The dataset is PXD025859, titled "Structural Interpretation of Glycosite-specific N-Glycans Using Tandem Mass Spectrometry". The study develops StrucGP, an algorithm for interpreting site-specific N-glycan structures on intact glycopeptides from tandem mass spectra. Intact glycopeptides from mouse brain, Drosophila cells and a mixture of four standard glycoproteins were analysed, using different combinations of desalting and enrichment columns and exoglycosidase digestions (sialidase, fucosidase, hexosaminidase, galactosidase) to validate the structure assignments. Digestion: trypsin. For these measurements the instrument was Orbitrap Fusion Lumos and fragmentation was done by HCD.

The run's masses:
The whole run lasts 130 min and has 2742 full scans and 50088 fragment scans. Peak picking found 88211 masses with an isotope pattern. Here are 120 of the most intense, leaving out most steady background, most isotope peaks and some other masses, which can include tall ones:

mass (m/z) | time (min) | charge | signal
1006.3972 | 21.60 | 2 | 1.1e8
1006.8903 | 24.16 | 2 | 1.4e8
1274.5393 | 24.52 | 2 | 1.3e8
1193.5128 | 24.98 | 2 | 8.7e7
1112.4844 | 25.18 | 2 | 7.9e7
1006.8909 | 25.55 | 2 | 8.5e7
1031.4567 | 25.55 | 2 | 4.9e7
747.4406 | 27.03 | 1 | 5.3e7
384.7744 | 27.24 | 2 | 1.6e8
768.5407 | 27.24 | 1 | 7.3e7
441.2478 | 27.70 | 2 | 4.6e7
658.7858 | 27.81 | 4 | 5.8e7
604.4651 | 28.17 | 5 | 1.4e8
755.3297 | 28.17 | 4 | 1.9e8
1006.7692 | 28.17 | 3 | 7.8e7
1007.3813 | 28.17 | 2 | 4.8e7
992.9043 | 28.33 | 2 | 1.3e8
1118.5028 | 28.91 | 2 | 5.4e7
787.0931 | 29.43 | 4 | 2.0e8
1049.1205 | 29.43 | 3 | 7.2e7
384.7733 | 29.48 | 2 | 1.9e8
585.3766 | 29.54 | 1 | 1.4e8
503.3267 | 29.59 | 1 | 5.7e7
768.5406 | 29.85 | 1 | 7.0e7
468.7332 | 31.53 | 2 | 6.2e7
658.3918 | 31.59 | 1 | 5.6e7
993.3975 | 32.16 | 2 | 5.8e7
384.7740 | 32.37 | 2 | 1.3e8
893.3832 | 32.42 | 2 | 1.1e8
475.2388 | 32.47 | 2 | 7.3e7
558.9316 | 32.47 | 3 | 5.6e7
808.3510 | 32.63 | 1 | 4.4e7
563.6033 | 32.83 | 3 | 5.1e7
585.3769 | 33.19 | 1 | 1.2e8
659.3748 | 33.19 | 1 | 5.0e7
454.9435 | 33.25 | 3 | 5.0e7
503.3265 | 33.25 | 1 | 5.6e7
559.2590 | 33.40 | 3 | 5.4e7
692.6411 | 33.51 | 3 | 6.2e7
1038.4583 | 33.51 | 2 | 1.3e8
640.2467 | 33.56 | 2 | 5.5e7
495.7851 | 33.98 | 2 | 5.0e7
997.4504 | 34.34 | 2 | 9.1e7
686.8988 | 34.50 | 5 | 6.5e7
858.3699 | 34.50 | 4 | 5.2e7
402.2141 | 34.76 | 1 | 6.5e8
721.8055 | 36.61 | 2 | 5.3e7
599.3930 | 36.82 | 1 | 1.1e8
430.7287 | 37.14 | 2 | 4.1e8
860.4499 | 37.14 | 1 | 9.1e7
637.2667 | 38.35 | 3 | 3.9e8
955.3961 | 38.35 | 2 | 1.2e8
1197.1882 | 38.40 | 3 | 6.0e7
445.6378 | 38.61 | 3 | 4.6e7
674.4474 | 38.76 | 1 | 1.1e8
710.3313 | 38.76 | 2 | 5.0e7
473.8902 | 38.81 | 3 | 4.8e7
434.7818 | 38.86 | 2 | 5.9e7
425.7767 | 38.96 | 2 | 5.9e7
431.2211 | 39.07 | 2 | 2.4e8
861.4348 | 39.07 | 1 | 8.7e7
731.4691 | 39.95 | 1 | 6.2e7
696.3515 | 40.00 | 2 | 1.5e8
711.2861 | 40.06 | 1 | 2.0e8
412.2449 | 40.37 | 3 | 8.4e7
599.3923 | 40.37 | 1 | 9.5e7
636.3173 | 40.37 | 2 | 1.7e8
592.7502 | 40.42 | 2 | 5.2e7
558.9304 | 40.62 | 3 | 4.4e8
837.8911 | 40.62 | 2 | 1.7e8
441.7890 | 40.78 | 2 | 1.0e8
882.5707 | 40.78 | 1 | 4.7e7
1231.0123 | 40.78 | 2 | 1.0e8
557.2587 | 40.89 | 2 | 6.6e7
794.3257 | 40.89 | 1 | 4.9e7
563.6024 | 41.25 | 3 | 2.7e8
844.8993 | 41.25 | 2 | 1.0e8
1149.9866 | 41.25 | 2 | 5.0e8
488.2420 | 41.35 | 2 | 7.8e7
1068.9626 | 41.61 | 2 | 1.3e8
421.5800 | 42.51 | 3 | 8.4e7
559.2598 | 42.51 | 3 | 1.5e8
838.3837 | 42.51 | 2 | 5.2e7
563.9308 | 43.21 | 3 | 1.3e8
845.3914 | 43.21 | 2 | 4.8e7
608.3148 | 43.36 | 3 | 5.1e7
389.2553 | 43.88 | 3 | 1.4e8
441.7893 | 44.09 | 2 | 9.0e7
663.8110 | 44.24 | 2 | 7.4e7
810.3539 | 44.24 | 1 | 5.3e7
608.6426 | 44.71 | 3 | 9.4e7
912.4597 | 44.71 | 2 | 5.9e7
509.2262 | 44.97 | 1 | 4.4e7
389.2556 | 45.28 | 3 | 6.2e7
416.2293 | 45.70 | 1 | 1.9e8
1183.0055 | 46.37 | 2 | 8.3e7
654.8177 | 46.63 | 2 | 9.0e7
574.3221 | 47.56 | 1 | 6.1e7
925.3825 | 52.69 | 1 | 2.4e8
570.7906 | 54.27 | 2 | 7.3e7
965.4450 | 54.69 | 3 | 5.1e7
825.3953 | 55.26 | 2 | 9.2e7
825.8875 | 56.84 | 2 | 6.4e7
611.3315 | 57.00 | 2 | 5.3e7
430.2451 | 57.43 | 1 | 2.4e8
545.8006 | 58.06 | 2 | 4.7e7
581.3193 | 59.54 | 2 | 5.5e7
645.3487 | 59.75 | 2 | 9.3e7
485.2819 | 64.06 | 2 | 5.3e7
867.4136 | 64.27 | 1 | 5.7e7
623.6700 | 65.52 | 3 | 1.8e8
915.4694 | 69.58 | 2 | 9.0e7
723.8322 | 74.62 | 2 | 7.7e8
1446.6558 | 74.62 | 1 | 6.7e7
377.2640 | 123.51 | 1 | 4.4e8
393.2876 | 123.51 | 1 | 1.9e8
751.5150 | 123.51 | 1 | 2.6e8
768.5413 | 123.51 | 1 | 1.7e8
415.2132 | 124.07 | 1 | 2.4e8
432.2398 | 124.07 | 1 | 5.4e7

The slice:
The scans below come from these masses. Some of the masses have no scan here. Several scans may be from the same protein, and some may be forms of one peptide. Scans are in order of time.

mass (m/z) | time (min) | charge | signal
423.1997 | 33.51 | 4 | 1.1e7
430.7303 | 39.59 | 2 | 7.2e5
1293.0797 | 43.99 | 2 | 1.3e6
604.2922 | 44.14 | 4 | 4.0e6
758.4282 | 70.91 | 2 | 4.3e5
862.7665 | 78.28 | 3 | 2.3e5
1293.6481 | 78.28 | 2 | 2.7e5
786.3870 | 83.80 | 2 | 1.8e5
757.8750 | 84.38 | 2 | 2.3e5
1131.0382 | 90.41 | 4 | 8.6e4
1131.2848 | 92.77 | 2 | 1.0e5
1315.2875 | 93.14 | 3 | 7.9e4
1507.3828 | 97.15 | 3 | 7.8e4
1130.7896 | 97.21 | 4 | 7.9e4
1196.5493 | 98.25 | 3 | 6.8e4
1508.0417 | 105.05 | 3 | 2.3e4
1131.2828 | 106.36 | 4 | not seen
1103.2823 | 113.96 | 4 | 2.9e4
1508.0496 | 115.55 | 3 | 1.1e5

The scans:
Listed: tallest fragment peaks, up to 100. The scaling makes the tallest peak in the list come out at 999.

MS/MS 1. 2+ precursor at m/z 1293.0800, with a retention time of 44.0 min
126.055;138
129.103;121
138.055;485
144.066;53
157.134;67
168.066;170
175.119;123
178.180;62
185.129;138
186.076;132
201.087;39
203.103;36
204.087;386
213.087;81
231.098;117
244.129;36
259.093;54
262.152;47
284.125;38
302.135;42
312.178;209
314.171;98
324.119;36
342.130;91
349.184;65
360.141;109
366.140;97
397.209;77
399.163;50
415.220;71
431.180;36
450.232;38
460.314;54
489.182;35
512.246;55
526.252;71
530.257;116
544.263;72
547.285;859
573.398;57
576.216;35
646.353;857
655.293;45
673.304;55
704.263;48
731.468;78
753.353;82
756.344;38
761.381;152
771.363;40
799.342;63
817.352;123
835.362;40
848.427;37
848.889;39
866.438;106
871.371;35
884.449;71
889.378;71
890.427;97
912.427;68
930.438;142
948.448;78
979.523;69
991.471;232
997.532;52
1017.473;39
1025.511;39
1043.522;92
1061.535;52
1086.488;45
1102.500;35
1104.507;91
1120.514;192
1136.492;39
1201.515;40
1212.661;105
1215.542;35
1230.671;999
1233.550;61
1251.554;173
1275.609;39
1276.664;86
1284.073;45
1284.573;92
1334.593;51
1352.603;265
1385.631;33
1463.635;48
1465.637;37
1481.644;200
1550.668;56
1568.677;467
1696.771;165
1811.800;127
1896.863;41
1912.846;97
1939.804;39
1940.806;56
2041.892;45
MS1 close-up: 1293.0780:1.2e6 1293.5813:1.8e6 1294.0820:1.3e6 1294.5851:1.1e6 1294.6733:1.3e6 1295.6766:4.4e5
What each peak is:
| m/z | ion |
|---|---|
| 175.12 | y1 +R |
| 262.15 | y2 +S |
| 349.18 | y3 +S |
| 450.23 | y4 +T |
| 547.29 | y5 +P |
| 646.35 | y6 +V |
| 761.38 | y7 +D |
| 890.43 | y8 +E |
| 991.47 | y9 +T |
| 1120.51 | y10 +E |
| 1251.55 | y11 +M |
| 1352.60 | y12 +T |
| 1481.64 | y13 +E |
| 1568.68 | y14 +S |
| 1696.77 | y15 +K |
| 848.89 | y15(2+) |
| 1811.80 | y16 +D |
| 1912.85 | y17 +T |
| 2041.89 | y18 +E |
| 1136.49 | y20(2+) +TE |
| 185.13 | b2 +LA |
| 314.17 | b3 +E |
| 415.22 | b4 +T |
| 544.26 | b5 +E |
| 673.30 | b6 +E |
| 889.38 | b8 +TD |
| 1017.47 | b9 +K |
| 1104.51 | b10 +S |
| 1233.55 | b11 +E |
| 1334.59 | b12 +T |
| 1465.64 | b13 +M |
| 1939.80 | b17 |
| 530.26 | y5-NH3 |
| 1102.50 | y10-H2O |
| 1463.64 | y13-H2O |
| 1550.67 | y14-H2O |
| 397.21 | b4-H2O |
| 526.25 | b5-H2O |
| 655.29 | b6-H2O |
| 756.34 | b7-H2O |
| 871.37 | b8-H2O |
| 1086.49 | b10-H2O |
| 1215.54 | b11-H2O |
| 157.13 | a2 |
| 1284.07 | parent-H2O(2+) |
| 1284.57 | parent-NH3(2+) |
| 201.09 | internal AE |
| 203.10 | internal ET-CO |
| 213.09 | internal ET-H2O |
| 231.10 | internal ET |
| 244.13 | internal DK |
| 259.09 | internal EE |
| 284.13 | internal AET-H2O |
| 302.14 | internal AET |
| 342.13 | internal ETE-H2O |
| 360.14 | internal ETE |
| 431.18 | internal AETE |
| 489.18 | internal ETEE |
| 1940.81 | b17 M+1 |
Proposed sequence: LAETEETDKSETMETEDVPTSSR
Estimated confidence: high
Also possible: none

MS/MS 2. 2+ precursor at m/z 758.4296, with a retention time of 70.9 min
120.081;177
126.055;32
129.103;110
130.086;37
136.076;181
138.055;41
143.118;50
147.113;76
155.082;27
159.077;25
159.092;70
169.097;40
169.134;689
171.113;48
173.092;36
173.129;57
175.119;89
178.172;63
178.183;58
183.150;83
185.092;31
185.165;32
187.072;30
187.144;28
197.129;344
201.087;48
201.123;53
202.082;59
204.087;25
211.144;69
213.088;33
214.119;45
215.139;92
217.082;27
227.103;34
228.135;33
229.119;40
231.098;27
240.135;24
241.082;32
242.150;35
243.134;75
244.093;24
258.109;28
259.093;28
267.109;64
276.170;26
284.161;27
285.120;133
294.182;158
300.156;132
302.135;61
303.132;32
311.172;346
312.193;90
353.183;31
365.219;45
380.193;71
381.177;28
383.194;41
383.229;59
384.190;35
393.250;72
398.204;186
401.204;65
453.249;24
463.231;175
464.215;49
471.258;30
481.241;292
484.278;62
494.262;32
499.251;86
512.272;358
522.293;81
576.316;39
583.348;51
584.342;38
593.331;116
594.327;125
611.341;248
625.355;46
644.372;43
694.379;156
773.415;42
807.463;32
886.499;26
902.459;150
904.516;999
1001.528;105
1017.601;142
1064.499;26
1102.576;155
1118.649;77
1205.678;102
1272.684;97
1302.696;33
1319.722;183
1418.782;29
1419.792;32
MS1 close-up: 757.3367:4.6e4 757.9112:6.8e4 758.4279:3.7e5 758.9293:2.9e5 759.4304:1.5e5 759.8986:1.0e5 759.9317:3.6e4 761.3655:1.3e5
What each peak is:
| m/z | ion |
|---|---|
| 147.11 | y1 +K |
| 294.18 | y2 +F |
| 393.25 | y3 +V |
| 694.38 | y6 +DSV |
| 807.46 | y7 +I |
| 1319.72 | y12 |
| 1418.78 | y13 +V |
| 197.13 | b2 +PV |
| 129.10 | y1-H2O |
| 130.09 | y1-NH3 |
| 276.17 | y2-H2O |
| 1302.70 | y12-NH3 |
| 169.13 | a2 |
| 302.14 | internal DSV |
| 401.20 | internal DSVV |
| 120.08 | F immonium |
| 1419.79 | y13 M+1 |
Proposed sequence: PVQPSLSIDSVVFK
Estimated confidence: high
Also possible: none

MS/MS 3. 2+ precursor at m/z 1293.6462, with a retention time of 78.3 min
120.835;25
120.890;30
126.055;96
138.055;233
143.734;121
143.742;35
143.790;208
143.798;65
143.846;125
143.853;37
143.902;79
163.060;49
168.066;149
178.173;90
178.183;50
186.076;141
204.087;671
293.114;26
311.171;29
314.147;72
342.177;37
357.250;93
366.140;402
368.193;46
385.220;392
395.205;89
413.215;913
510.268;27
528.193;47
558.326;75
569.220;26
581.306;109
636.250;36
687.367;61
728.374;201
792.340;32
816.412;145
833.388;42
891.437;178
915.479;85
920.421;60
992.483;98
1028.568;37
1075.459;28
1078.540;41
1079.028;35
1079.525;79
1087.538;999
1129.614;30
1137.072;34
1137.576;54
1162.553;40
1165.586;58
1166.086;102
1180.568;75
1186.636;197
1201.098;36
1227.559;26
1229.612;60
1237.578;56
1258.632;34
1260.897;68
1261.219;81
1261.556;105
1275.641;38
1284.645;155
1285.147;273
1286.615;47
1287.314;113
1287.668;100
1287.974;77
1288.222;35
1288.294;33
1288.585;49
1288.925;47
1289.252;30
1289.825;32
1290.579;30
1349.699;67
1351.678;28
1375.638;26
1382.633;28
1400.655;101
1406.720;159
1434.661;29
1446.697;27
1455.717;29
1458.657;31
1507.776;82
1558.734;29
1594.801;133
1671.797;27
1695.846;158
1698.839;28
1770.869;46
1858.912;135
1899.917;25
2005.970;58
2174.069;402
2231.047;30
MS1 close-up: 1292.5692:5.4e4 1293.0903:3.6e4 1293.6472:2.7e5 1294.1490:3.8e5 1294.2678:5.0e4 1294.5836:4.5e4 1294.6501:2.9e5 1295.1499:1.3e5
What each peak is:
| m/z | ion |
|---|---|
| 357.25 | y3 +PIK |
| 558.33 | y6 +GGS |
| 687.37 | y7 +E |
| 816.41 | y8 +Q(+0.98) |
| 915.48 | y9 +V |
| 1028.57 | y10 +L |
| 1129.61 | y11 +T |
| 1186.64 | y12 +G |
| 1349.70 | y13 +Y |
| 1406.72 | y14 +G |
| 1507.78 | y15 +T |
| 1594.80 | y16 +S |
| 1695.85 | y17 +T |
| 1858.91 | y18 +Y |
| 2005.97 | y19 +F |
| 2174.07 | y21 +PA |
| 1087.54 | y21(2+) |
| 1137.07 | y22(2+) +V |
| 1165.59 | y23(2+) +G |
| 1201.10 | y24(2+) +A |
| 1229.61 | y25(2+) +G |
| 314.15 | b5 |
| 413.22 | b6 +V |
| 510.27 | b7 +P |
| 581.31 | b8 +A |
| 728.37 | b9 +F |
| 891.44 | b10 +Y |
| 992.48 | b11 +T |
| 1079.53 | b12 +S |
| 1180.57 | b13 +T |
| 1237.58 | b14 +G |
| 1400.66 | b15 +Y |
| 1671.80 | b18 +GTL |
| 1770.87 | b19 +V |
| 1899.92 | b20 +Q(+0.98) |
| 1078.54 | y21-H2O(2+) |
| 1079.03 | y21-NH3(2+) |
| 395.21 | b6-H2O |
| 1162.55 | b13-H2O |
| 1382.63 | b15-H2O |
| 385.22 | a6 |
| 1284.65 | parent-H2O(2+) |
| 1137.58 | y22(2+) M+1 |
| 1166.09 | y23(2+) M+1 |
| 1285.15 | parent-H2O(2+) M+1 |
Proposed sequence: AGGAGVPAFYTSTGYGTLVQ(+0.98)EGGSPIK
Estimated confidence: high
Also possible: none

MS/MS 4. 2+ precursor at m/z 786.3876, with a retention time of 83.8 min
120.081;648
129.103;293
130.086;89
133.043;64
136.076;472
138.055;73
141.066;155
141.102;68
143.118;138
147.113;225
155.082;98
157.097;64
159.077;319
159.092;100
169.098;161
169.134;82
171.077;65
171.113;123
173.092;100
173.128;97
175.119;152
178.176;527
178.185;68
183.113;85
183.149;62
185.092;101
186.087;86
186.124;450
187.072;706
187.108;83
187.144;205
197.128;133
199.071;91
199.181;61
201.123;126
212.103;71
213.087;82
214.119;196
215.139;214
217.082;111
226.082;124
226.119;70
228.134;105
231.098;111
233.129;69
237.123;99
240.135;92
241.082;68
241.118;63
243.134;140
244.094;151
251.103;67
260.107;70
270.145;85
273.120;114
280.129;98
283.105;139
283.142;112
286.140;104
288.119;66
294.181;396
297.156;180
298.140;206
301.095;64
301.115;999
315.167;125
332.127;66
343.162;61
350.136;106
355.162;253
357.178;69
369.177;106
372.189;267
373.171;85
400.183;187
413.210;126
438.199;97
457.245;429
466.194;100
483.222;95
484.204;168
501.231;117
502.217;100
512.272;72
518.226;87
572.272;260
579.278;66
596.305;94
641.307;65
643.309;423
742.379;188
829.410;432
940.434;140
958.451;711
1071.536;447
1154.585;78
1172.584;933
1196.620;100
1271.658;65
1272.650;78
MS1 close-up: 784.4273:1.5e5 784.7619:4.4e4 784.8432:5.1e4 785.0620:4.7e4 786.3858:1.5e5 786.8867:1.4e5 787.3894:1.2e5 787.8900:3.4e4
What each peak is:
| m/z | ion |
|---|---|
| 147.11 | y1 +K |
| 294.18 | y2 +F |
| 457.25 | y3 +Y |
| 572.27 | y4 +D |
| 643.31 | y5 +A |
| 742.38 | y6 +V |
| 829.41 | y7 +S |
| 958.45 | y8 +E |
| 1071.54 | y9 +I |
| 1172.58 | y10 +T |
| 1271.66 | y11 +V |
| 187.07 | b2 +GE |
| 301.12 | b3 +N |
| 400.18 | b4 +V |
| 501.23 | b5 +T |
| 129.10 | y1-H2O |
| 130.09 | y1-NH3 |
| 940.43 | y8-H2O |
| 1154.59 | y10-H2O |
| 283.11 | b3-H2O |
| 483.22 | b5-H2O |
| 484.20 | b5-NH3 |
| 596.31 | b6-H2O |
| 159.08 | a2 |
| 273.12 | a3 |
| 372.19 | a4 |
| 143.12 | internal VA-CO |
| 169.10 | internal SV-H2O |
| 171.11 | internal VA |
| 173.13 | internal VT-CO |
| 183.11 | internal VT-H2O |
| 186.12 | internal NV-CO |
| 187.11 | internal SV |
| 187.14 | internal TI-CO |
| 197.13 | internal TI-H2O |
| 199.07 | internal ES-H2O |
| 201.12 | internal VT |
| 214.12 | internal NV |
| 215.14 | internal TI |
| 217.08 | internal ES |
| 226.08 | internal EN-H2O |
| 243.13 | internal IE |
| 244.09 | internal EN |
| 286.14 | internal VAD |
| 297.16 | internal NVT-H2O |
| 315.17 | internal NVT |
| 343.16 | internal ENV |
| 350.14 | internal ADY |
| 373.17 | internal SVAD |
| 120.08 | F immonium |
| 136.08 | Y immonium |
| 1272.65 | y11 M+1 |
Proposed sequence: GENVTIESVADYFK
Estimated confidence: high
Also possible: none

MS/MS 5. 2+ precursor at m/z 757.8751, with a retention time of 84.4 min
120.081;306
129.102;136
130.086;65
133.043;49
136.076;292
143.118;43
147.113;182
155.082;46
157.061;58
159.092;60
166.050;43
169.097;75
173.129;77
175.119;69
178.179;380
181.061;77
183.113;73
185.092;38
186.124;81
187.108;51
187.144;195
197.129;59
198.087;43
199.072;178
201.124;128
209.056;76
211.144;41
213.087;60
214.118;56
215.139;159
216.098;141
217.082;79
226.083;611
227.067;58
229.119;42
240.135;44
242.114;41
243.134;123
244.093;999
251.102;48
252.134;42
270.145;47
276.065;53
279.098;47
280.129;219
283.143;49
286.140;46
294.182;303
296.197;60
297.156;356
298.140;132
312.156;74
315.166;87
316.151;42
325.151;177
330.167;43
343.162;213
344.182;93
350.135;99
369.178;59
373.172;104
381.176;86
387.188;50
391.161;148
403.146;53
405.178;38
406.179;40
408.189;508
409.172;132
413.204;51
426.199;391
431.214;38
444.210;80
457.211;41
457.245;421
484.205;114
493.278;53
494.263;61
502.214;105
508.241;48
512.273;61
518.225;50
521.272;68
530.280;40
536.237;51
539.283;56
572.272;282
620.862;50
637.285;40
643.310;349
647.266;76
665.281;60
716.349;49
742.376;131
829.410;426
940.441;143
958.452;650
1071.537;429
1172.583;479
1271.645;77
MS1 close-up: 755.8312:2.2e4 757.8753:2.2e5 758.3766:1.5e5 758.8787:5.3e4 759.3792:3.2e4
Compared with scan 4, the neutral mass is about 57.03 Da lighter. The peaks in common include that scan's y4, y5, y6, y7, y8, y9, y10 and y11. Moved by the same mass: scan 4's b3 to 244.09 (b2 here), b4 to 343.16 (b3 here), b5 to 444.21 (b4 here).
What each peak is:
| m/z | ion |
|---|---|
| 147.11 | y1 +K |
| 294.18 | y2 +F |
| 457.25 | y3 +Y |
| 572.27 | y4 +D |
| 643.31 | y5 +A |
| 742.38 | y6 +V |
| 829.41 | y7 +S |
| 958.45 | y8 +E |
| 1071.54 | y9 +I |
| 1172.58 | y10 +T |
| 1271.65 | y11 +V |
| 244.09 | b2 +EN |
| 343.16 | b3 +V |
| 444.21 | b4 +T |
| 129.10 | y1-H2O |
| 130.09 | y1-NH3 |
| 940.44 | y8-H2O |
| 226.08 | b2-H2O |
| 227.07 | b2-NH3 |
| 325.15 | b3-H2O |
| 426.20 | b4-H2O |
| 539.28 | b5-H2O |
| 216.10 | a2 |
| 315.17 | a3 |
| 169.10 | internal SV-H2O |
| 173.13 | internal VT-CO |
| 183.11 | internal VT-H2O |
| 186.12 | internal NV-CO |
| 187.11 | internal SV |
| 187.14 | internal TI-CO |
| 197.13 | internal TI-H2O |
| 199.07 | internal ES-H2O |
| 201.12 | internal VT |
| 214.12 | internal NV |
| 215.14 | internal TI |
| 217.08 | internal ES |
| 243.13 | internal IE |
| 251.10 | internal DY-CO |
| 279.10 | internal DY |
| 286.14 | internal VAD |
| 298.14 | internal ESV-H2O |
| 312.16 | internal IES-H2O |
| 316.15 | internal ESV |
| 330.17 | internal IES |
| 344.18 | internal TIE |
| 350.14 | internal ADY |
| 373.17 | internal SVAD |
| 387.19 | internal ESVA |
| 431.21 | internal TIES |
| 120.08 | F immonium |
| 136.08 | Y immonium |
Proposed sequence: ENVTIESVADYFK
Estimated confidence: high
Also possible: none

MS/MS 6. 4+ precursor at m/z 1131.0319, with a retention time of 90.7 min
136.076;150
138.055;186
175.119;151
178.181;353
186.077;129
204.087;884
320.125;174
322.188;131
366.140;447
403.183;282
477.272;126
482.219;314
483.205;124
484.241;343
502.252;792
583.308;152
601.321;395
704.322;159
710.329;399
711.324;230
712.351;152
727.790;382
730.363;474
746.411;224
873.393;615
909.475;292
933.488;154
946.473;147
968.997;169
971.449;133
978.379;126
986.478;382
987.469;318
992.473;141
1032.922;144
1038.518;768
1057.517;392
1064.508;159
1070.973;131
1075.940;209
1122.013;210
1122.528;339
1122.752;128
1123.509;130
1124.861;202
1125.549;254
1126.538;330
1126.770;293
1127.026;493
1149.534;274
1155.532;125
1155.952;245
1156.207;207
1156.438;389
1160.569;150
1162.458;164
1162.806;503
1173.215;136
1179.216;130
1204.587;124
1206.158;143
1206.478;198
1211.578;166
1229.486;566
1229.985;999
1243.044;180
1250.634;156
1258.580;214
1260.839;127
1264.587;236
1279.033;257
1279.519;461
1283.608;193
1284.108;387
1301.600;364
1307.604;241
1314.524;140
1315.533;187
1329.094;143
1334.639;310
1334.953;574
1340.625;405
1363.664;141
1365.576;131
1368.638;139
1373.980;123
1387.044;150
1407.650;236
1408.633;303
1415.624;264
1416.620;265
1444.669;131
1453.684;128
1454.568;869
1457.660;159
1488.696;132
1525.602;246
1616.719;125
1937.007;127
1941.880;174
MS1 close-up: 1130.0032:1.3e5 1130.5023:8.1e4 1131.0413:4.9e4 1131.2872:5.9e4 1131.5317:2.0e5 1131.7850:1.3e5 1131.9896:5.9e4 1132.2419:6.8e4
What each peak is:
| m/z | ion |
|---|---|
| 175.12 | y1 +R |
| 322.19 | y2 +F |
| 482.22 | y3 +C(+57.02) |
| 710.33 | y5 +DI |
| 873.39 | y6 +Y |
| 986.48 | y7 +L |
| 1057.52 | y8 +A |
| 1416.62 | y11 +DN(+0.98)E |
| 1616.72 | y13 +SI |
| 1264.59 | y32(3+) |
| 1307.60 | y33(3+) +E |
| 1340.63 | y34(3+) +V |
| 403.18 | b4 |
| 502.25 | b5 +V |
| 601.32 | b6 +V |
| 730.36 | b7 +E |
| 484.24 | b5-H2O |
| 583.31 | b6-H2O |
| 712.35 | b7-H2O |
| 969.00 | b18-NH3(2+) |
| 1444.67 | b26-NH3(2+) |
| 1126.54 | parent-H2O(4+) |
| 1126.77 | parent-NH3(4+) |
| 136.08 | Y immonium |
| 1127.03 | parent-NH3(4+) M+1 |
Proposed sequence: VSDTVVEPYNATLSVHQLVENTDETYSIDN(+0.98)EALYDIC(+57.02)FR
Estimated confidence: medium
Also possible: none

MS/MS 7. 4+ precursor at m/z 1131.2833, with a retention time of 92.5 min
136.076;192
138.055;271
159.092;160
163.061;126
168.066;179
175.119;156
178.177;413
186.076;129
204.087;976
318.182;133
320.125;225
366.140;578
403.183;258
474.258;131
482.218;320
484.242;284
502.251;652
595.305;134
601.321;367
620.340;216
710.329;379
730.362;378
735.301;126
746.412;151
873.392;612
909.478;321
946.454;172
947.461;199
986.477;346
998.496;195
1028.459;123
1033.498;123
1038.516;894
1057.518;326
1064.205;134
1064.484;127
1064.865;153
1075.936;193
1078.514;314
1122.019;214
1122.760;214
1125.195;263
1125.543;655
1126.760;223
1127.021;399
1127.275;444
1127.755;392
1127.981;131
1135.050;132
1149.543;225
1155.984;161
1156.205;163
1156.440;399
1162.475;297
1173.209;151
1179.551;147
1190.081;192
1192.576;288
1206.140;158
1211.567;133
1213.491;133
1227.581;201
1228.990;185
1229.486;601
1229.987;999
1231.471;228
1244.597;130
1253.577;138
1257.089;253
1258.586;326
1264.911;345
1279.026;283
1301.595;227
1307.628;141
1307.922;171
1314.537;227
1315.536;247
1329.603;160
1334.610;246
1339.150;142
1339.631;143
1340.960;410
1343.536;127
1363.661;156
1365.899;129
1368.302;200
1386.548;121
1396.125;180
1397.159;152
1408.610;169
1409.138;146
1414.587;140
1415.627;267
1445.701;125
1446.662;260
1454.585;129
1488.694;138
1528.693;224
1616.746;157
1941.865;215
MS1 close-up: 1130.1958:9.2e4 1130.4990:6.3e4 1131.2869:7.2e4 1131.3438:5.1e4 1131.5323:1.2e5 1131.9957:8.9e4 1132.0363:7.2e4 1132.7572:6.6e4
What each peak is:
| m/z | ion |
|---|---|
| 175.12 | y1 +R |
| 482.22 | y3 +C(+57.02)F |
| 595.31 | y4 +I |
| 710.33 | y5 +D |
| 873.39 | y6 +Y |
| 986.48 | y7 +L |
| 1057.52 | y8 +A |
| 1415.63 | y11 +DNE |
| 403.18 | b4 |
| 502.25 | b5 +V |
| 601.32 | b6 +V |
| 730.36 | b7 +E |
| 1396.13 | y23-NH3(2+) |
| 484.24 | b5-H2O |
| 1488.69 | b27-NH3(2+) |
| 474.26 | a5 |
| 136.08 | Y immonium |
Proposed sequence: VSDTVVEPYN(+0.98)ATLSVHQLVENTDETYSIDNEALYDIC(+57.02)FR at M+1
Estimated confidence: low
Also possible: VSDTVVEPYNATLSVHQ(+0.98)LVENTDETYSIDNEALYDIC(+57.02)FR at M+1 [very low]

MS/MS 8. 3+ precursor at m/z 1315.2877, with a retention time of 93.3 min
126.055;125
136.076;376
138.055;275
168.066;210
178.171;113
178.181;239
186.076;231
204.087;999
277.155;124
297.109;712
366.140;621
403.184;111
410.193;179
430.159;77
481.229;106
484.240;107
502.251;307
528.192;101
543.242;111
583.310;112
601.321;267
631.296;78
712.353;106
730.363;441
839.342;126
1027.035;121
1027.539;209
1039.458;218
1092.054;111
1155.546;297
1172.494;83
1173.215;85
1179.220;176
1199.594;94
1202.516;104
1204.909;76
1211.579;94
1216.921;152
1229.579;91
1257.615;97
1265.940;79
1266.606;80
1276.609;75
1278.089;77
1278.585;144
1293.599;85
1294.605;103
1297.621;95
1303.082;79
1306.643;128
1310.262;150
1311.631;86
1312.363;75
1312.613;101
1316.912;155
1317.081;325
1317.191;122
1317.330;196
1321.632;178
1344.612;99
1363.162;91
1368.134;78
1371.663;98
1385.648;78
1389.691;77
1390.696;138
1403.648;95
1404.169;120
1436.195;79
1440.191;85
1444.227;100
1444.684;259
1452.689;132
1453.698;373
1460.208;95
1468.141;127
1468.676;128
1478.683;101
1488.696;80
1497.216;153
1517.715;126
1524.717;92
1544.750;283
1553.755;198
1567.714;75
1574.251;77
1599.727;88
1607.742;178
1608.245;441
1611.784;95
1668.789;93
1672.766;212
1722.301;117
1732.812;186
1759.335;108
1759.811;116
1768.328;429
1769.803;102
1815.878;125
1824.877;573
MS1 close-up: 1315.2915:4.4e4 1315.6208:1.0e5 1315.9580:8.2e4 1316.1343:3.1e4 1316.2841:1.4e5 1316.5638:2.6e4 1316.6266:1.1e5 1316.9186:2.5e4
What each peak is:
| m/z | ion |
|---|---|
| 297.11 | y2 +YD |
| 410.19 | y3 +L |
| 481.23 | y4 +A |
| 839.34 | y7 +DNE |
| 1039.46 | y9 +SI |
| 1202.52 | y10 +Y |
| 1607.74 | y28(2+) |
| 403.18 | b4 |
| 502.25 | b5 +V |
| 601.32 | b6 +V |
| 730.36 | b7 +E |
| 1276.61 | b12 |
| 1389.69 | b13 +L |
| 1027.04 | b19(2+) |
| 1371.66 | b25(2+) |
| 1468.68 | y26-H2O(2+) |
| 484.24 | b5-H2O |
| 583.31 | b6-H2O |
| 712.35 | b7-H2O |
| 1312.61 | b24-NH3(2+) |
| 1444.68 | b26-NH3(2+) |
| 1544.75 | b28-NH3(2+) |
| 430.16 | internal DNEA |
| 136.08 | Y immonium |
| 1027.54 | b19(2+) M+1 |
| 1608.25 | y28(2+) M+1 |
Proposed sequence: VSDTVVEPYNATLSVHQLVENTDETYSIDNEALYD
Estimated confidence: fairly high
Also possible: none

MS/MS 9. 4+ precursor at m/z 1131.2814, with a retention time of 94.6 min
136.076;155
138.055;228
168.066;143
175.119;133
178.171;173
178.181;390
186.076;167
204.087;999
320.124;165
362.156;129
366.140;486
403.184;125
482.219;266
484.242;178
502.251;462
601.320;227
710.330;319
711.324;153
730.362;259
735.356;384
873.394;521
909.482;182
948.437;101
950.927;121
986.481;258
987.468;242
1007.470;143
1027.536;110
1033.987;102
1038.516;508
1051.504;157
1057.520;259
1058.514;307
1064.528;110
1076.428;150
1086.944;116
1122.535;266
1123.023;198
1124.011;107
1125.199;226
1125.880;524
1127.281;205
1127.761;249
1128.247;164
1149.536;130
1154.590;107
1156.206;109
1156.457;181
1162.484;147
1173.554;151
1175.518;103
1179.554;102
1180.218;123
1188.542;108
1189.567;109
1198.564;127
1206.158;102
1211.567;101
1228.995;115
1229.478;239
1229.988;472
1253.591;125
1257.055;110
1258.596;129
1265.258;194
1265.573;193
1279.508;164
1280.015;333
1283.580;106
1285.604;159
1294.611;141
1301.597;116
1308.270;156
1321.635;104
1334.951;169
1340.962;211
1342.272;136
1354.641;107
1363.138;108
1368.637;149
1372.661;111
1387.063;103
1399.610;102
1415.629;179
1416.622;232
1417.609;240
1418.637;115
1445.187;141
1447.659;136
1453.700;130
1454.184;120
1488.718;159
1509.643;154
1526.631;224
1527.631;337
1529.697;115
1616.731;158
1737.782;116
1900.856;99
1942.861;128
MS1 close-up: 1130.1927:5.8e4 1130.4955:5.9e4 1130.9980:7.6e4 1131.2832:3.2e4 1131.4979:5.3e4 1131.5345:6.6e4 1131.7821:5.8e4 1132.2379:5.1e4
What each peak is:
| m/z | ion |
|---|---|
| 175.12 | y1 +R |
| 482.22 | y3 +C(+57.02)F |
| 710.33 | y5 +DI |
| 873.39 | y6 +Y |
| 986.48 | y7 +L |
| 1057.52 | y8 +A |
| 1301.60 | y10 +N(+0.98)E |
| 1416.62 | y11 +D |
| 1529.70 | y12 +I |
| 1616.73 | y13 +S |
| 1340.96 | y34(3+) |
| 403.18 | b4 |
| 502.25 | b5 +V |
| 601.32 | b6 +V |
| 730.36 | b7 +E |
| 1027.54 | b19(2+) |
| 1321.64 | b24(2+) |
| 1453.70 | b26(2+) +TY |
| 1283.58 | y10-H2O |
| 1399.61 | y11-NH3 |
| 484.24 | b5-H2O |
| 1258.60 | b12-H2O |
| 1372.66 | b13-NH3 |
| 1363.14 | b25-H2O(2+) |
| 1445.19 | b26-NH3(2+) |
| 136.08 | Y immonium |
| 1058.51 | y8 M+1 |
Proposed sequence: VSDTVVEPYNATLSVHQ(+0.98)LVENTDETYSIDN(+0.98)EALYDIC(+57.02)FR
Estimated confidence: low
Also possible: VSDTVVEPYN(+0.98)ATLSVHQLVENTDETYSIDN(+0.98)EALYDIC(+57.02)FR [very low]; VSDTVVEPYNATLSVHQLVENTDETYSIDN(+0.98)EALYDIC(+57.02)FR at M+1 [very low]; VSDTVVEPYNATLSVHQLVEN(+0.98)TDETYSIDN(+0.98)EALYDIC(+57.02)FR [very low]

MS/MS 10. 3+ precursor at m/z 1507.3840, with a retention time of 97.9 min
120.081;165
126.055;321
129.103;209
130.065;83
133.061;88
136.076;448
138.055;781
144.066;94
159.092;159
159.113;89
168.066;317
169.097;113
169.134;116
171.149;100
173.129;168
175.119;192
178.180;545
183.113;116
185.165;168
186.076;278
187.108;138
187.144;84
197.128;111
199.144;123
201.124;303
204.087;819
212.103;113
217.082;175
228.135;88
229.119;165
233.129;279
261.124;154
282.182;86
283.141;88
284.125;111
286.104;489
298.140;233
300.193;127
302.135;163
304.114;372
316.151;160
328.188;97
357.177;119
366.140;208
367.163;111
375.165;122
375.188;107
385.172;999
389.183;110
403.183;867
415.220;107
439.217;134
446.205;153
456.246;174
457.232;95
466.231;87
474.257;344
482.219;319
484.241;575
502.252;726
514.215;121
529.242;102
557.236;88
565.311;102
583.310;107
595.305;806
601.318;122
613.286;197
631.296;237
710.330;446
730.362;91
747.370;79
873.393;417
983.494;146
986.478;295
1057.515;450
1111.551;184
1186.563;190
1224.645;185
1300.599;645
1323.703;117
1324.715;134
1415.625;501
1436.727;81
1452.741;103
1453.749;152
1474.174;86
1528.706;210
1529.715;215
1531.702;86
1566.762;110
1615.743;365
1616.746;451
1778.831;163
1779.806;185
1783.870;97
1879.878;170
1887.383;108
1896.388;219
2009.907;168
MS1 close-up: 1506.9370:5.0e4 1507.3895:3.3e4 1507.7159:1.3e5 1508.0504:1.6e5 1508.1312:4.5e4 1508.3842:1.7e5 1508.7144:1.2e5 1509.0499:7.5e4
Relative to scan 8, this peptide measures about 576.29 Da heavier. Shared peaks include that scan's b4, b5, b6 and b7. Shifted by that mass: that scan's y2 to 873.39 (y6 here), y3 to 986.48 (y7 here), y4 to 1057.52 (y8 here), y7 to 1415.63 (y11 here), y9 to 1615.74 (y13 here).
What each peak is:
| m/z | ion |
|---|---|
| 175.12 | y1 +R |
| 482.22 | y3 +C(+57.02)F |
| 595.31 | y4 +I |
| 710.33 | y5 +D |
| 873.39 | y6 +Y |
| 986.48 | y7 +L |
| 1057.52 | y8 +A |
| 1186.56 | y9 +E |
| 1300.60 | y10 +N |
| 1415.63 | y11 +D |
| 1528.71 | y12 +I |
| 1615.74 | y13 +S |
| 187.11 | b2 +VS |
| 302.14 | b3 +D |
| 403.18 | b4 +T |
| 502.25 | b5 +V |
| 601.32 | b6 +V |
| 730.36 | b7 +E |
| 1887.38 | y32-NH3(2+) |
| 169.10 | b2-H2O |
| 284.13 | b3-H2O |
| 385.17 | b4-H2O |
| 484.24 | b5-H2O |
| 583.31 | b6-H2O |
| 159.11 | a2 |
| 375.19 | a4 |
| 474.26 | a5 |
| 171.15 | internal VV-CO |
| 173.13 | internal TV-CO |
| 183.11 | internal TV-H2O |
| 199.14 | internal VV |
| 201.12 | internal TV |
| 217.08 | internal DT |
| 229.12 | internal VE |
| 233.13 | internal PY-CO |
| 261.12 | internal PY |
| 282.18 | internal TVV-H2O |
| 286.10 | internal SDT-H2O |
| 298.14 | internal DTV-H2O |
| 300.19 | internal TVV |
| 304.11 | internal SDT |
| 316.15 | internal DTV |
| 328.19 | internal VVE |
| 375.17 | internal PYN |
| 415.22 | internal DTVV |
| 446.21 | internal PYNA |
| 456.25 | internal LVEN |
| 120.08 | F immonium |
| 136.08 | Y immonium |
| 1529.72 | y12 M+1 |
| 1616.75 | y13 M+1 |
Proposed sequence: VSDTVVEPYNATLSVHQLVENTDETYSIDNEALYDIC(+57.02)FR
Estimated confidence: high
Also possible: none

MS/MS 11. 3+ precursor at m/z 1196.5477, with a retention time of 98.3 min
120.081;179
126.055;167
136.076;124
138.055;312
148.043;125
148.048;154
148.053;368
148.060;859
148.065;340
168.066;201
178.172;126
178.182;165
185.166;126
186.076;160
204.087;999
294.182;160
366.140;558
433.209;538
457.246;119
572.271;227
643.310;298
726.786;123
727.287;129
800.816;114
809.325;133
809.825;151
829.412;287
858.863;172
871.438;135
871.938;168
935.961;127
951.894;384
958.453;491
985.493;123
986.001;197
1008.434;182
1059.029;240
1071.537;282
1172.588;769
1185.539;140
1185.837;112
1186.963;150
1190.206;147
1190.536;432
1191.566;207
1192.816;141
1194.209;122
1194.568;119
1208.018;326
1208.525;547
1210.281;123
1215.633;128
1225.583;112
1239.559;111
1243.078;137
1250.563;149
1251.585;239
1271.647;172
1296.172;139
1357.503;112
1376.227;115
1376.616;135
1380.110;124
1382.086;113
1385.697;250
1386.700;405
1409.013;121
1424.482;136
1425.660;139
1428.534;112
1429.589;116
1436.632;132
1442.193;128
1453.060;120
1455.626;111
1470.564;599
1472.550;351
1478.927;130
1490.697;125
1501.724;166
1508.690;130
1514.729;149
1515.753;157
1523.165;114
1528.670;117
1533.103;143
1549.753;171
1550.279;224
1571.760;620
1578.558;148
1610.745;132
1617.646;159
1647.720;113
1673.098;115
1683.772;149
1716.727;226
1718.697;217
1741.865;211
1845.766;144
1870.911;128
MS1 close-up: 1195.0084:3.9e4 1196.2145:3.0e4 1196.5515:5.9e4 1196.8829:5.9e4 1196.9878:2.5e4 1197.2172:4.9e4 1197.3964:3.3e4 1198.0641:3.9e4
What each peak is:
| m/z | ion |
|---|---|
| 294.18 | y2 +FK |
| 457.25 | y3 +Y |
| 572.27 | y4 +D |
| 643.31 | y5 +A |
| 829.41 | y7 +SV |
| 958.45 | y8 +E |
| 1071.54 | y9 +I |
| 1172.59 | y10 +T |
| 1271.65 | y11 +V |
| 1385.70 | y12 +N |
| 1514.73 | y13 +E |
| 1571.76 | y14 +G |
| 1741.87 | y16 +GL |
| 871.44 | y16(2+) |
| 1870.91 | y17 +Q(+0.98) |
| 935.96 | y17(2+) |
| 985.49 | y18(2+) +V |
| 1059.03 | y19(2+) +F |
| 1357.50 | b12 |
| 1470.56 | b13 +I |
| 1617.65 | b14 +F |
| 809.33 | b14(2+) |
| 1716.73 | b15 +V |
| 858.86 | b15(2+) |
| 1845.77 | b16 +Q(+0.98) |
| 951.89 | b17(2+) +G |
| 1008.43 | b18(2+) +L |
| 1208.02 | b22(2+) |
| 726.79 | b13-H2O(2+) |
| 800.82 | b14-NH3(2+) |
| 1190.21 | parent-H2O(3+) |
| 1190.54 | parent-NH3(3+) |
| 433.21 | internal FVQ(+0.98)G |
| 120.08 | F immonium |
| 136.08 | Y immonium |
| 727.29 | b13-H2O(2+) M+1 |
| 809.83 | b14(2+) M+1 |
| 871.94 | y16(2+) M+1 |
| 986.00 | y18(2+) M+1 |
| 1208.53 | b22(2+) M+1 |
| 1386.70 | y12 M+1 |
Proposed sequence: HDSEQDNSDNNTIFVQ(+0.98)GLGENVTIESVADYFK at M+1
Estimated confidence: fairly high
Also possible: none

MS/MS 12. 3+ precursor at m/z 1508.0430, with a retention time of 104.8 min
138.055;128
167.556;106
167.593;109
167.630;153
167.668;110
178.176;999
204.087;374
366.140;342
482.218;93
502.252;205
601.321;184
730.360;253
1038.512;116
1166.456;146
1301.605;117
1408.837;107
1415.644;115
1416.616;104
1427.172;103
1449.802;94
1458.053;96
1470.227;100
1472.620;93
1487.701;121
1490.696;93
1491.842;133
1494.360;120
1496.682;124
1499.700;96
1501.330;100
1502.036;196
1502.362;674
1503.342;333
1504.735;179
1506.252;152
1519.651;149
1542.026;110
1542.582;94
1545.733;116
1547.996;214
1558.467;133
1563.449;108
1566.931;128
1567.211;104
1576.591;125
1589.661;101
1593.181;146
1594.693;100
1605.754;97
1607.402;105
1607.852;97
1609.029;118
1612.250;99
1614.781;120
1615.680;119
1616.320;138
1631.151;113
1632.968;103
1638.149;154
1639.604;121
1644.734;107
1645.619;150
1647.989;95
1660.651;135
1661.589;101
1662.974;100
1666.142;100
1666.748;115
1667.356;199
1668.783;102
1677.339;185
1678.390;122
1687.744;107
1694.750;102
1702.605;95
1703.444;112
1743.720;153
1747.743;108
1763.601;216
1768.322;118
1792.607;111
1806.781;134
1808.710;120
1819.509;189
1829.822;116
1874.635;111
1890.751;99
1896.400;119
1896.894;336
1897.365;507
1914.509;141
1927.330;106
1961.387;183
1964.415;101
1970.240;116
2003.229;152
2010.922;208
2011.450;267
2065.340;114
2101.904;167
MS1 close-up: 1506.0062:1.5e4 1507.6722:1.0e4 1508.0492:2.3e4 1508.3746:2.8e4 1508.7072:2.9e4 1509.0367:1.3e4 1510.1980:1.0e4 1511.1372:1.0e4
What each peak is:
| m/z | ion |
|---|---|
| 482.22 | y3 +C(+57.02)FR |
| 1301.61 | y10 |
| 1416.62 | y11 +D |
| 1567.21 | y26(2+) |
| 1896.89 | y32(2+) |
| 1961.39 | y33(2+) +E |
| 2010.92 | y34(2+) +V |
| 502.25 | b5 |
| 601.32 | b6 +V |
| 730.36 | b7 +E |
| 1668.78 | b30(2+) |
| 1964.42 | b35(2+) |
| 1502.04 | parent-H2O(3+) |
| 1502.36 | parent-NH3(3+) |
Proposed sequence: VSDTVVEPYNATLSVHQ(+0.98)LVENTDETYSIDN(+0.98)EALYDIC(+57.02)FR
Estimated confidence: very low
Also possible: VSDTVVEPYNATLSVHQLVEN(+0.98)TDETYSIDN(+0.98)EALYDIC(+57.02)FR [very low]
Too few site-determining ions to place the modification firmly.

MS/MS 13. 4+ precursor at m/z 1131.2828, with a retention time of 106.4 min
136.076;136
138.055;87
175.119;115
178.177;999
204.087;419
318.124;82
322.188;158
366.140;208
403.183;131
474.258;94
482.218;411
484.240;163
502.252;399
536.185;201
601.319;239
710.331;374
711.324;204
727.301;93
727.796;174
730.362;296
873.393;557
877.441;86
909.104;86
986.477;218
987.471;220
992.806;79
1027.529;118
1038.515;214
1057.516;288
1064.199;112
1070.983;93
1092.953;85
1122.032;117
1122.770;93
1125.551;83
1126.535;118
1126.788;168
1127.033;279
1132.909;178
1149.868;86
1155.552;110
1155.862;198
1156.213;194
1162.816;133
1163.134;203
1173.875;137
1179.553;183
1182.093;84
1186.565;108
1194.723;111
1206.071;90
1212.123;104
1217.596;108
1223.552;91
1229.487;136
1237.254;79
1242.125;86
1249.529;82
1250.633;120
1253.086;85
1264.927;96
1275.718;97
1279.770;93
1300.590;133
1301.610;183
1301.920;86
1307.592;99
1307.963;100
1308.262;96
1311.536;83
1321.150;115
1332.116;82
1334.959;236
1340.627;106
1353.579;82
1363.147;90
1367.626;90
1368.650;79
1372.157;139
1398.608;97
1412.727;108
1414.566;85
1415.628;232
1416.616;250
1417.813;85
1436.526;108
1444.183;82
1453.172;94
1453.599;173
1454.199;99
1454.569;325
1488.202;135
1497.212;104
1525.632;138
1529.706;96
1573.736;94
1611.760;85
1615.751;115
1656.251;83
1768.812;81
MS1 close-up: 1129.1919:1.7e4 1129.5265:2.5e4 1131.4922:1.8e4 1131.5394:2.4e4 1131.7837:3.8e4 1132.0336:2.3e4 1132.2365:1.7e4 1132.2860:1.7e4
What each peak is:
| m/z | ion |
|---|---|
| 175.12 | y1 +R |
| 322.19 | y2 +F |
| 482.22 | y3 +C(+57.02) |
| 710.33 | y5 +DI |
| 873.39 | y6 +Y |
| 986.48 | y7 +L |
| 1057.52 | y8 +A |
| 1186.57 | y9 +E |
| 1300.59 | y10 +N |
| 1415.63 | y11 +D |
| 1615.75 | y13 +SI |
| 1307.59 | y33(3+) |
| 403.18 | b4 |
| 502.25 | b5 +V |
| 601.32 | b6 +V |
| 730.36 | b7 +E |
| 1027.53 | b19(2+) |
| 1372.16 | b25(2+) |
| 1497.21 | b27(2+) +YS |
| 1398.61 | y11-NH3 |
| 484.24 | b5-H2O |
| 1363.15 | b25-H2O(2+) |
| 1488.20 | b27-H2O(2+) |
| 474.26 | a5 |
| 1126.54 | parent-H2O(4+) |
| 136.08 | Y immonium |
| 1126.79 | parent-H2O(4+) M+1 |
| 1127.03 | parent-H2O(4+) M+2 |
Proposed sequence: VSDTVVEPYN(+0.98)ATLSVHQLVENTDETYSIDNEALYDIC(+57.02)FR at M+1
Estimated confidence: low
Also possible: VSDTVVEPYNATLSVHQ(+0.98)LVEN(+0.98)TDETYSIDNEALYDIC(+57.02)FR [very low]; VSDTVVEPYN(+0.98)ATLSVHQLVEN(+0.98)TDETYSIDNEALYDIC(+57.02)FR [very low]; VSDTVVEPYNATLSVHQLVEN(+0.98)TDETYSIDNEALYDIC(+57.02)FR at M+1 [very low]

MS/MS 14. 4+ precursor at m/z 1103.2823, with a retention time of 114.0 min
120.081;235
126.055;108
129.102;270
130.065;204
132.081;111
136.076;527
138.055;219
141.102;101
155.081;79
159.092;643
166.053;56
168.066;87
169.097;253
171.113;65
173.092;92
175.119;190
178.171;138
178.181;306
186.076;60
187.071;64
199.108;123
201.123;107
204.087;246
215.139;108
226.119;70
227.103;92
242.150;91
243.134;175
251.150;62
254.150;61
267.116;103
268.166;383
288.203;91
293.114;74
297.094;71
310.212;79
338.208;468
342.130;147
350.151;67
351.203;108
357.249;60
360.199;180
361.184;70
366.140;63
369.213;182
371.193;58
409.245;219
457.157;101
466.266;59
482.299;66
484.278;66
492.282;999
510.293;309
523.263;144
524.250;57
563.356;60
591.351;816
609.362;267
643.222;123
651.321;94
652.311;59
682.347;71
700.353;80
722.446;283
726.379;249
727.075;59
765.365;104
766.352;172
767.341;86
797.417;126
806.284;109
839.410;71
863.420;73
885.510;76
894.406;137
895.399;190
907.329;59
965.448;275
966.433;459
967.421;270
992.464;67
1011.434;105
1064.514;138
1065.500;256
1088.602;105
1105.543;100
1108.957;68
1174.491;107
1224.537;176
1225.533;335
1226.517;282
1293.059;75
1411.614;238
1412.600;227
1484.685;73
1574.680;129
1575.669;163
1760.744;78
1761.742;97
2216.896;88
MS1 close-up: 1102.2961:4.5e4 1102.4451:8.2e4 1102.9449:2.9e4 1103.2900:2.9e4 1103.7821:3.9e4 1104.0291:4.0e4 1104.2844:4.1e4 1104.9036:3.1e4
What each peak is:
| m/z | ion |
|---|---|
| 175.12 | y1 +R |
| 360.20 | y3 +GQ |
| 523.26 | y4 +Y |
| 651.32 | y5 +Q |
| 765.37 | y6 +N |
| 894.41 | y7 +E |
| 965.45 | y8 +A |
| 1064.51 | y9 +V |
| 1224.54 | y10 +C(+57.02) |
| 338.21 | b3 +(-17.03)-QIL |
| 409.25 | b4 +A |
| 510.29 | b5 +T |
| 609.36 | b6 +V |
| 722.45 | b7 +I |
| 885.51 | b8 +Y |
| 524.25 | y9-NH3(2+) |
| 492.28 | b5-H2O |
| 591.35 | b6-H2O |
| 310.21 | a3 |
| 482.30 | a5 |
| 268.17 | internal PAV |
| 342.13 | internal PED |
| 369.21 | internal PAVT |
| 371.19 | internal ELQ |
| 457.16 | internal PEDD |
| 466.27 | internal PAVTP |
| 484.28 | internal ELQL |
| 643.22 | internal PEDDGE |
| 136.08 | Y immonium |
| 159.09 | W immonium |
Proposed sequence: (-17.03)-QILATVIYESELQLELPAVTPEDDGEYWC(+57.02)VAENQYGQR
Estimated confidence: fairly high
Also possible: none

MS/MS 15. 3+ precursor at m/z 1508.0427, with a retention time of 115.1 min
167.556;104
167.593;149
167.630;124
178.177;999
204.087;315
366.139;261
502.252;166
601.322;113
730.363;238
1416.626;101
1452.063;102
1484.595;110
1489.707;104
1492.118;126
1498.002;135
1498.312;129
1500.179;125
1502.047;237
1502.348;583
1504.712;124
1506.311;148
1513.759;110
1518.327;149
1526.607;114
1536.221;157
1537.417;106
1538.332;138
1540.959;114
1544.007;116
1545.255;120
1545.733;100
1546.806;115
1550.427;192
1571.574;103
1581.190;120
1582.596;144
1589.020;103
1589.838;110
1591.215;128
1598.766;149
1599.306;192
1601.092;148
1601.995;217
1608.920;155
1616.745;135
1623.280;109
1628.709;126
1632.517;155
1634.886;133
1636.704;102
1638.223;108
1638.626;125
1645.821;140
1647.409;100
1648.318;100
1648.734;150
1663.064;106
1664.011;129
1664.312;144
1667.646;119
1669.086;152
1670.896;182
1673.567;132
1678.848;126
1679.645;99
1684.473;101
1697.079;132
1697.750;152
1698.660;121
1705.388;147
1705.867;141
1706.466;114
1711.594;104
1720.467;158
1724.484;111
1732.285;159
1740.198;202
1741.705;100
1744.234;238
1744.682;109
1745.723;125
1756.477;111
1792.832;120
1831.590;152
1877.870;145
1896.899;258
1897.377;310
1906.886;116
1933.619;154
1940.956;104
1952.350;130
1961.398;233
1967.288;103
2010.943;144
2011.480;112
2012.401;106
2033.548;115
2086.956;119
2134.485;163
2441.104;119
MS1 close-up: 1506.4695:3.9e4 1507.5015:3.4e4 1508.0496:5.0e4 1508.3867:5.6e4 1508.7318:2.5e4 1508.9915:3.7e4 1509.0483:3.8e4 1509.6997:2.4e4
What each peak is:
| m/z | ion |
|---|---|
| 1416.63 | y11 |
| 1616.75 | y13 +SI |
| 1623.28 | y27(2+) |
| 1896.90 | y32(2+) |
| 1961.40 | y33(2+) +E |
| 2010.94 | y34(2+) +V |
| 502.25 | b5 |
| 601.32 | b6 +V |
| 730.36 | b7 +E |
| 1906.89 | b34(2+) |
| 1952.35 | y33-H2O(2+) |
| 1545.26 | b28-NH3(2+) |
| 2012.40 | b36-NH3(2+) |
| 1502.05 | parent-H2O(3+) |
| 1502.35 | parent-NH3(3+) |
Proposed sequence: VSDTVVEPYN(+0.98)ATLSVHQLVENTDETYSIDN(+0.98)EALYDIC(+57.02)FR
Estimated confidence: very low
Also possible: VSDTVVEPYNATLSVHQ(+0.98)LVENTDETYSIDN(+0.98)EALYDIC(+57.02)FR [very low]; VSDTVVEPYNATLSVHQLVEN(+0.98)TDETYSIDN(+0.98)EALYDIC(+57.02)FR [very low]
Too few site-determining ions to place the modification firmly.

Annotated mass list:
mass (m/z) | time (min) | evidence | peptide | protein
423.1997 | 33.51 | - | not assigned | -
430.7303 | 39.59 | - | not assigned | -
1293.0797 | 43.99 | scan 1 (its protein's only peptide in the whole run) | LAETEETDKSETMETEDVPTSSR | Tfrc (rests on one peptide)
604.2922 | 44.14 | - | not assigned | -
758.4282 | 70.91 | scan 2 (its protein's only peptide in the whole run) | PVQPSLSIDSVVFK | Akap9 (rests on one peptide)
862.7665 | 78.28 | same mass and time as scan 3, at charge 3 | AGGAGVPAFYTSTGYGTLVQ(+0.98)EGGSPIK | Oxct1
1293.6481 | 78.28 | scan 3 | AGGAGVPAFYTSTGYGTLVQ(+0.98)EGGSPIK | Oxct1
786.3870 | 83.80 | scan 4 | GENVTIESVADYFK | Fus
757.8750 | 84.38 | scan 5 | ENVTIESVADYFK | Fus
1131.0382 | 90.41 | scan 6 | VSDTVVEPYNATLSVHQLVENTDETYSIDN(+0.98)EALYDIC(+57.02)FR (uncertain) | Tubb2a, if the peptide is right
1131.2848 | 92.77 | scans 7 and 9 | VSDTVVEPYN(+0.98)ATLSVHQLVENTDETYSIDNEALYDIC(+57.02)FR at M+1 (only a guess) | Tubb2a, if the peptide is right
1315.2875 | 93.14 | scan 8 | VSDTVVEPYNATLSVHQLVENTDETYSIDNEALYD | Tubb2a
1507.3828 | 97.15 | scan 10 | VSDTVVEPYNATLSVHQLVENTDETYSIDNEALYDIC(+57.02)FR | Tubb2a
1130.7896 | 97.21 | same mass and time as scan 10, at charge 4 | VSDTVVEPYNATLSVHQLVENTDETYSIDNEALYDIC(+57.02)FR | Tubb2a
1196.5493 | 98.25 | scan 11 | HDSEQDNSDNNTIFVQ(+0.98)GLGENVTIESVADYFK at M+1 | Fus
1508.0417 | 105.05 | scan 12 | VSDTVVEPYNATLSVHQ(+0.98)LVENTDETYSIDN(+0.98)EALYDIC(+57.02)FR (only a guess) | Tubb2a, if the peptide is right
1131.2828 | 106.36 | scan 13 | VSDTVVEPYN(+0.98)ATLSVHQLVENTDETYSIDNEALYDIC(+57.02)FR at M+1 (modification uncertain) | Tubb2a
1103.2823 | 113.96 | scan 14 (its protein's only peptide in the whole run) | (-17.03)-QILATVIYESELQLELPAVTPEDDGEYWC(+57.02)VAENQYGQR | MAG (rests on one peptide)
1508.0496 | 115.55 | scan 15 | VSDTVVEPYN(+0.98)ATLSVHQLVENTDETYSIDN(+0.98)EALYDIC(+57.02)FR (only a guess) | Tubb2a, if the peptide is right

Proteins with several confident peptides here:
- Scans 4, 5 and 11: 3 peptides of RNA-binding protein FUS (Fus, P56959). These scans cover residues 268-299 of its 518 residues.
- Scans 8, 10 and 13: 2 peptides of Tubulin beta-2A chain (Tubb2a, Q7TMM9). These scans cover residues 175-213 of its 445 residues. Scans 6, 7, 9, 12 and 15 may belong here too.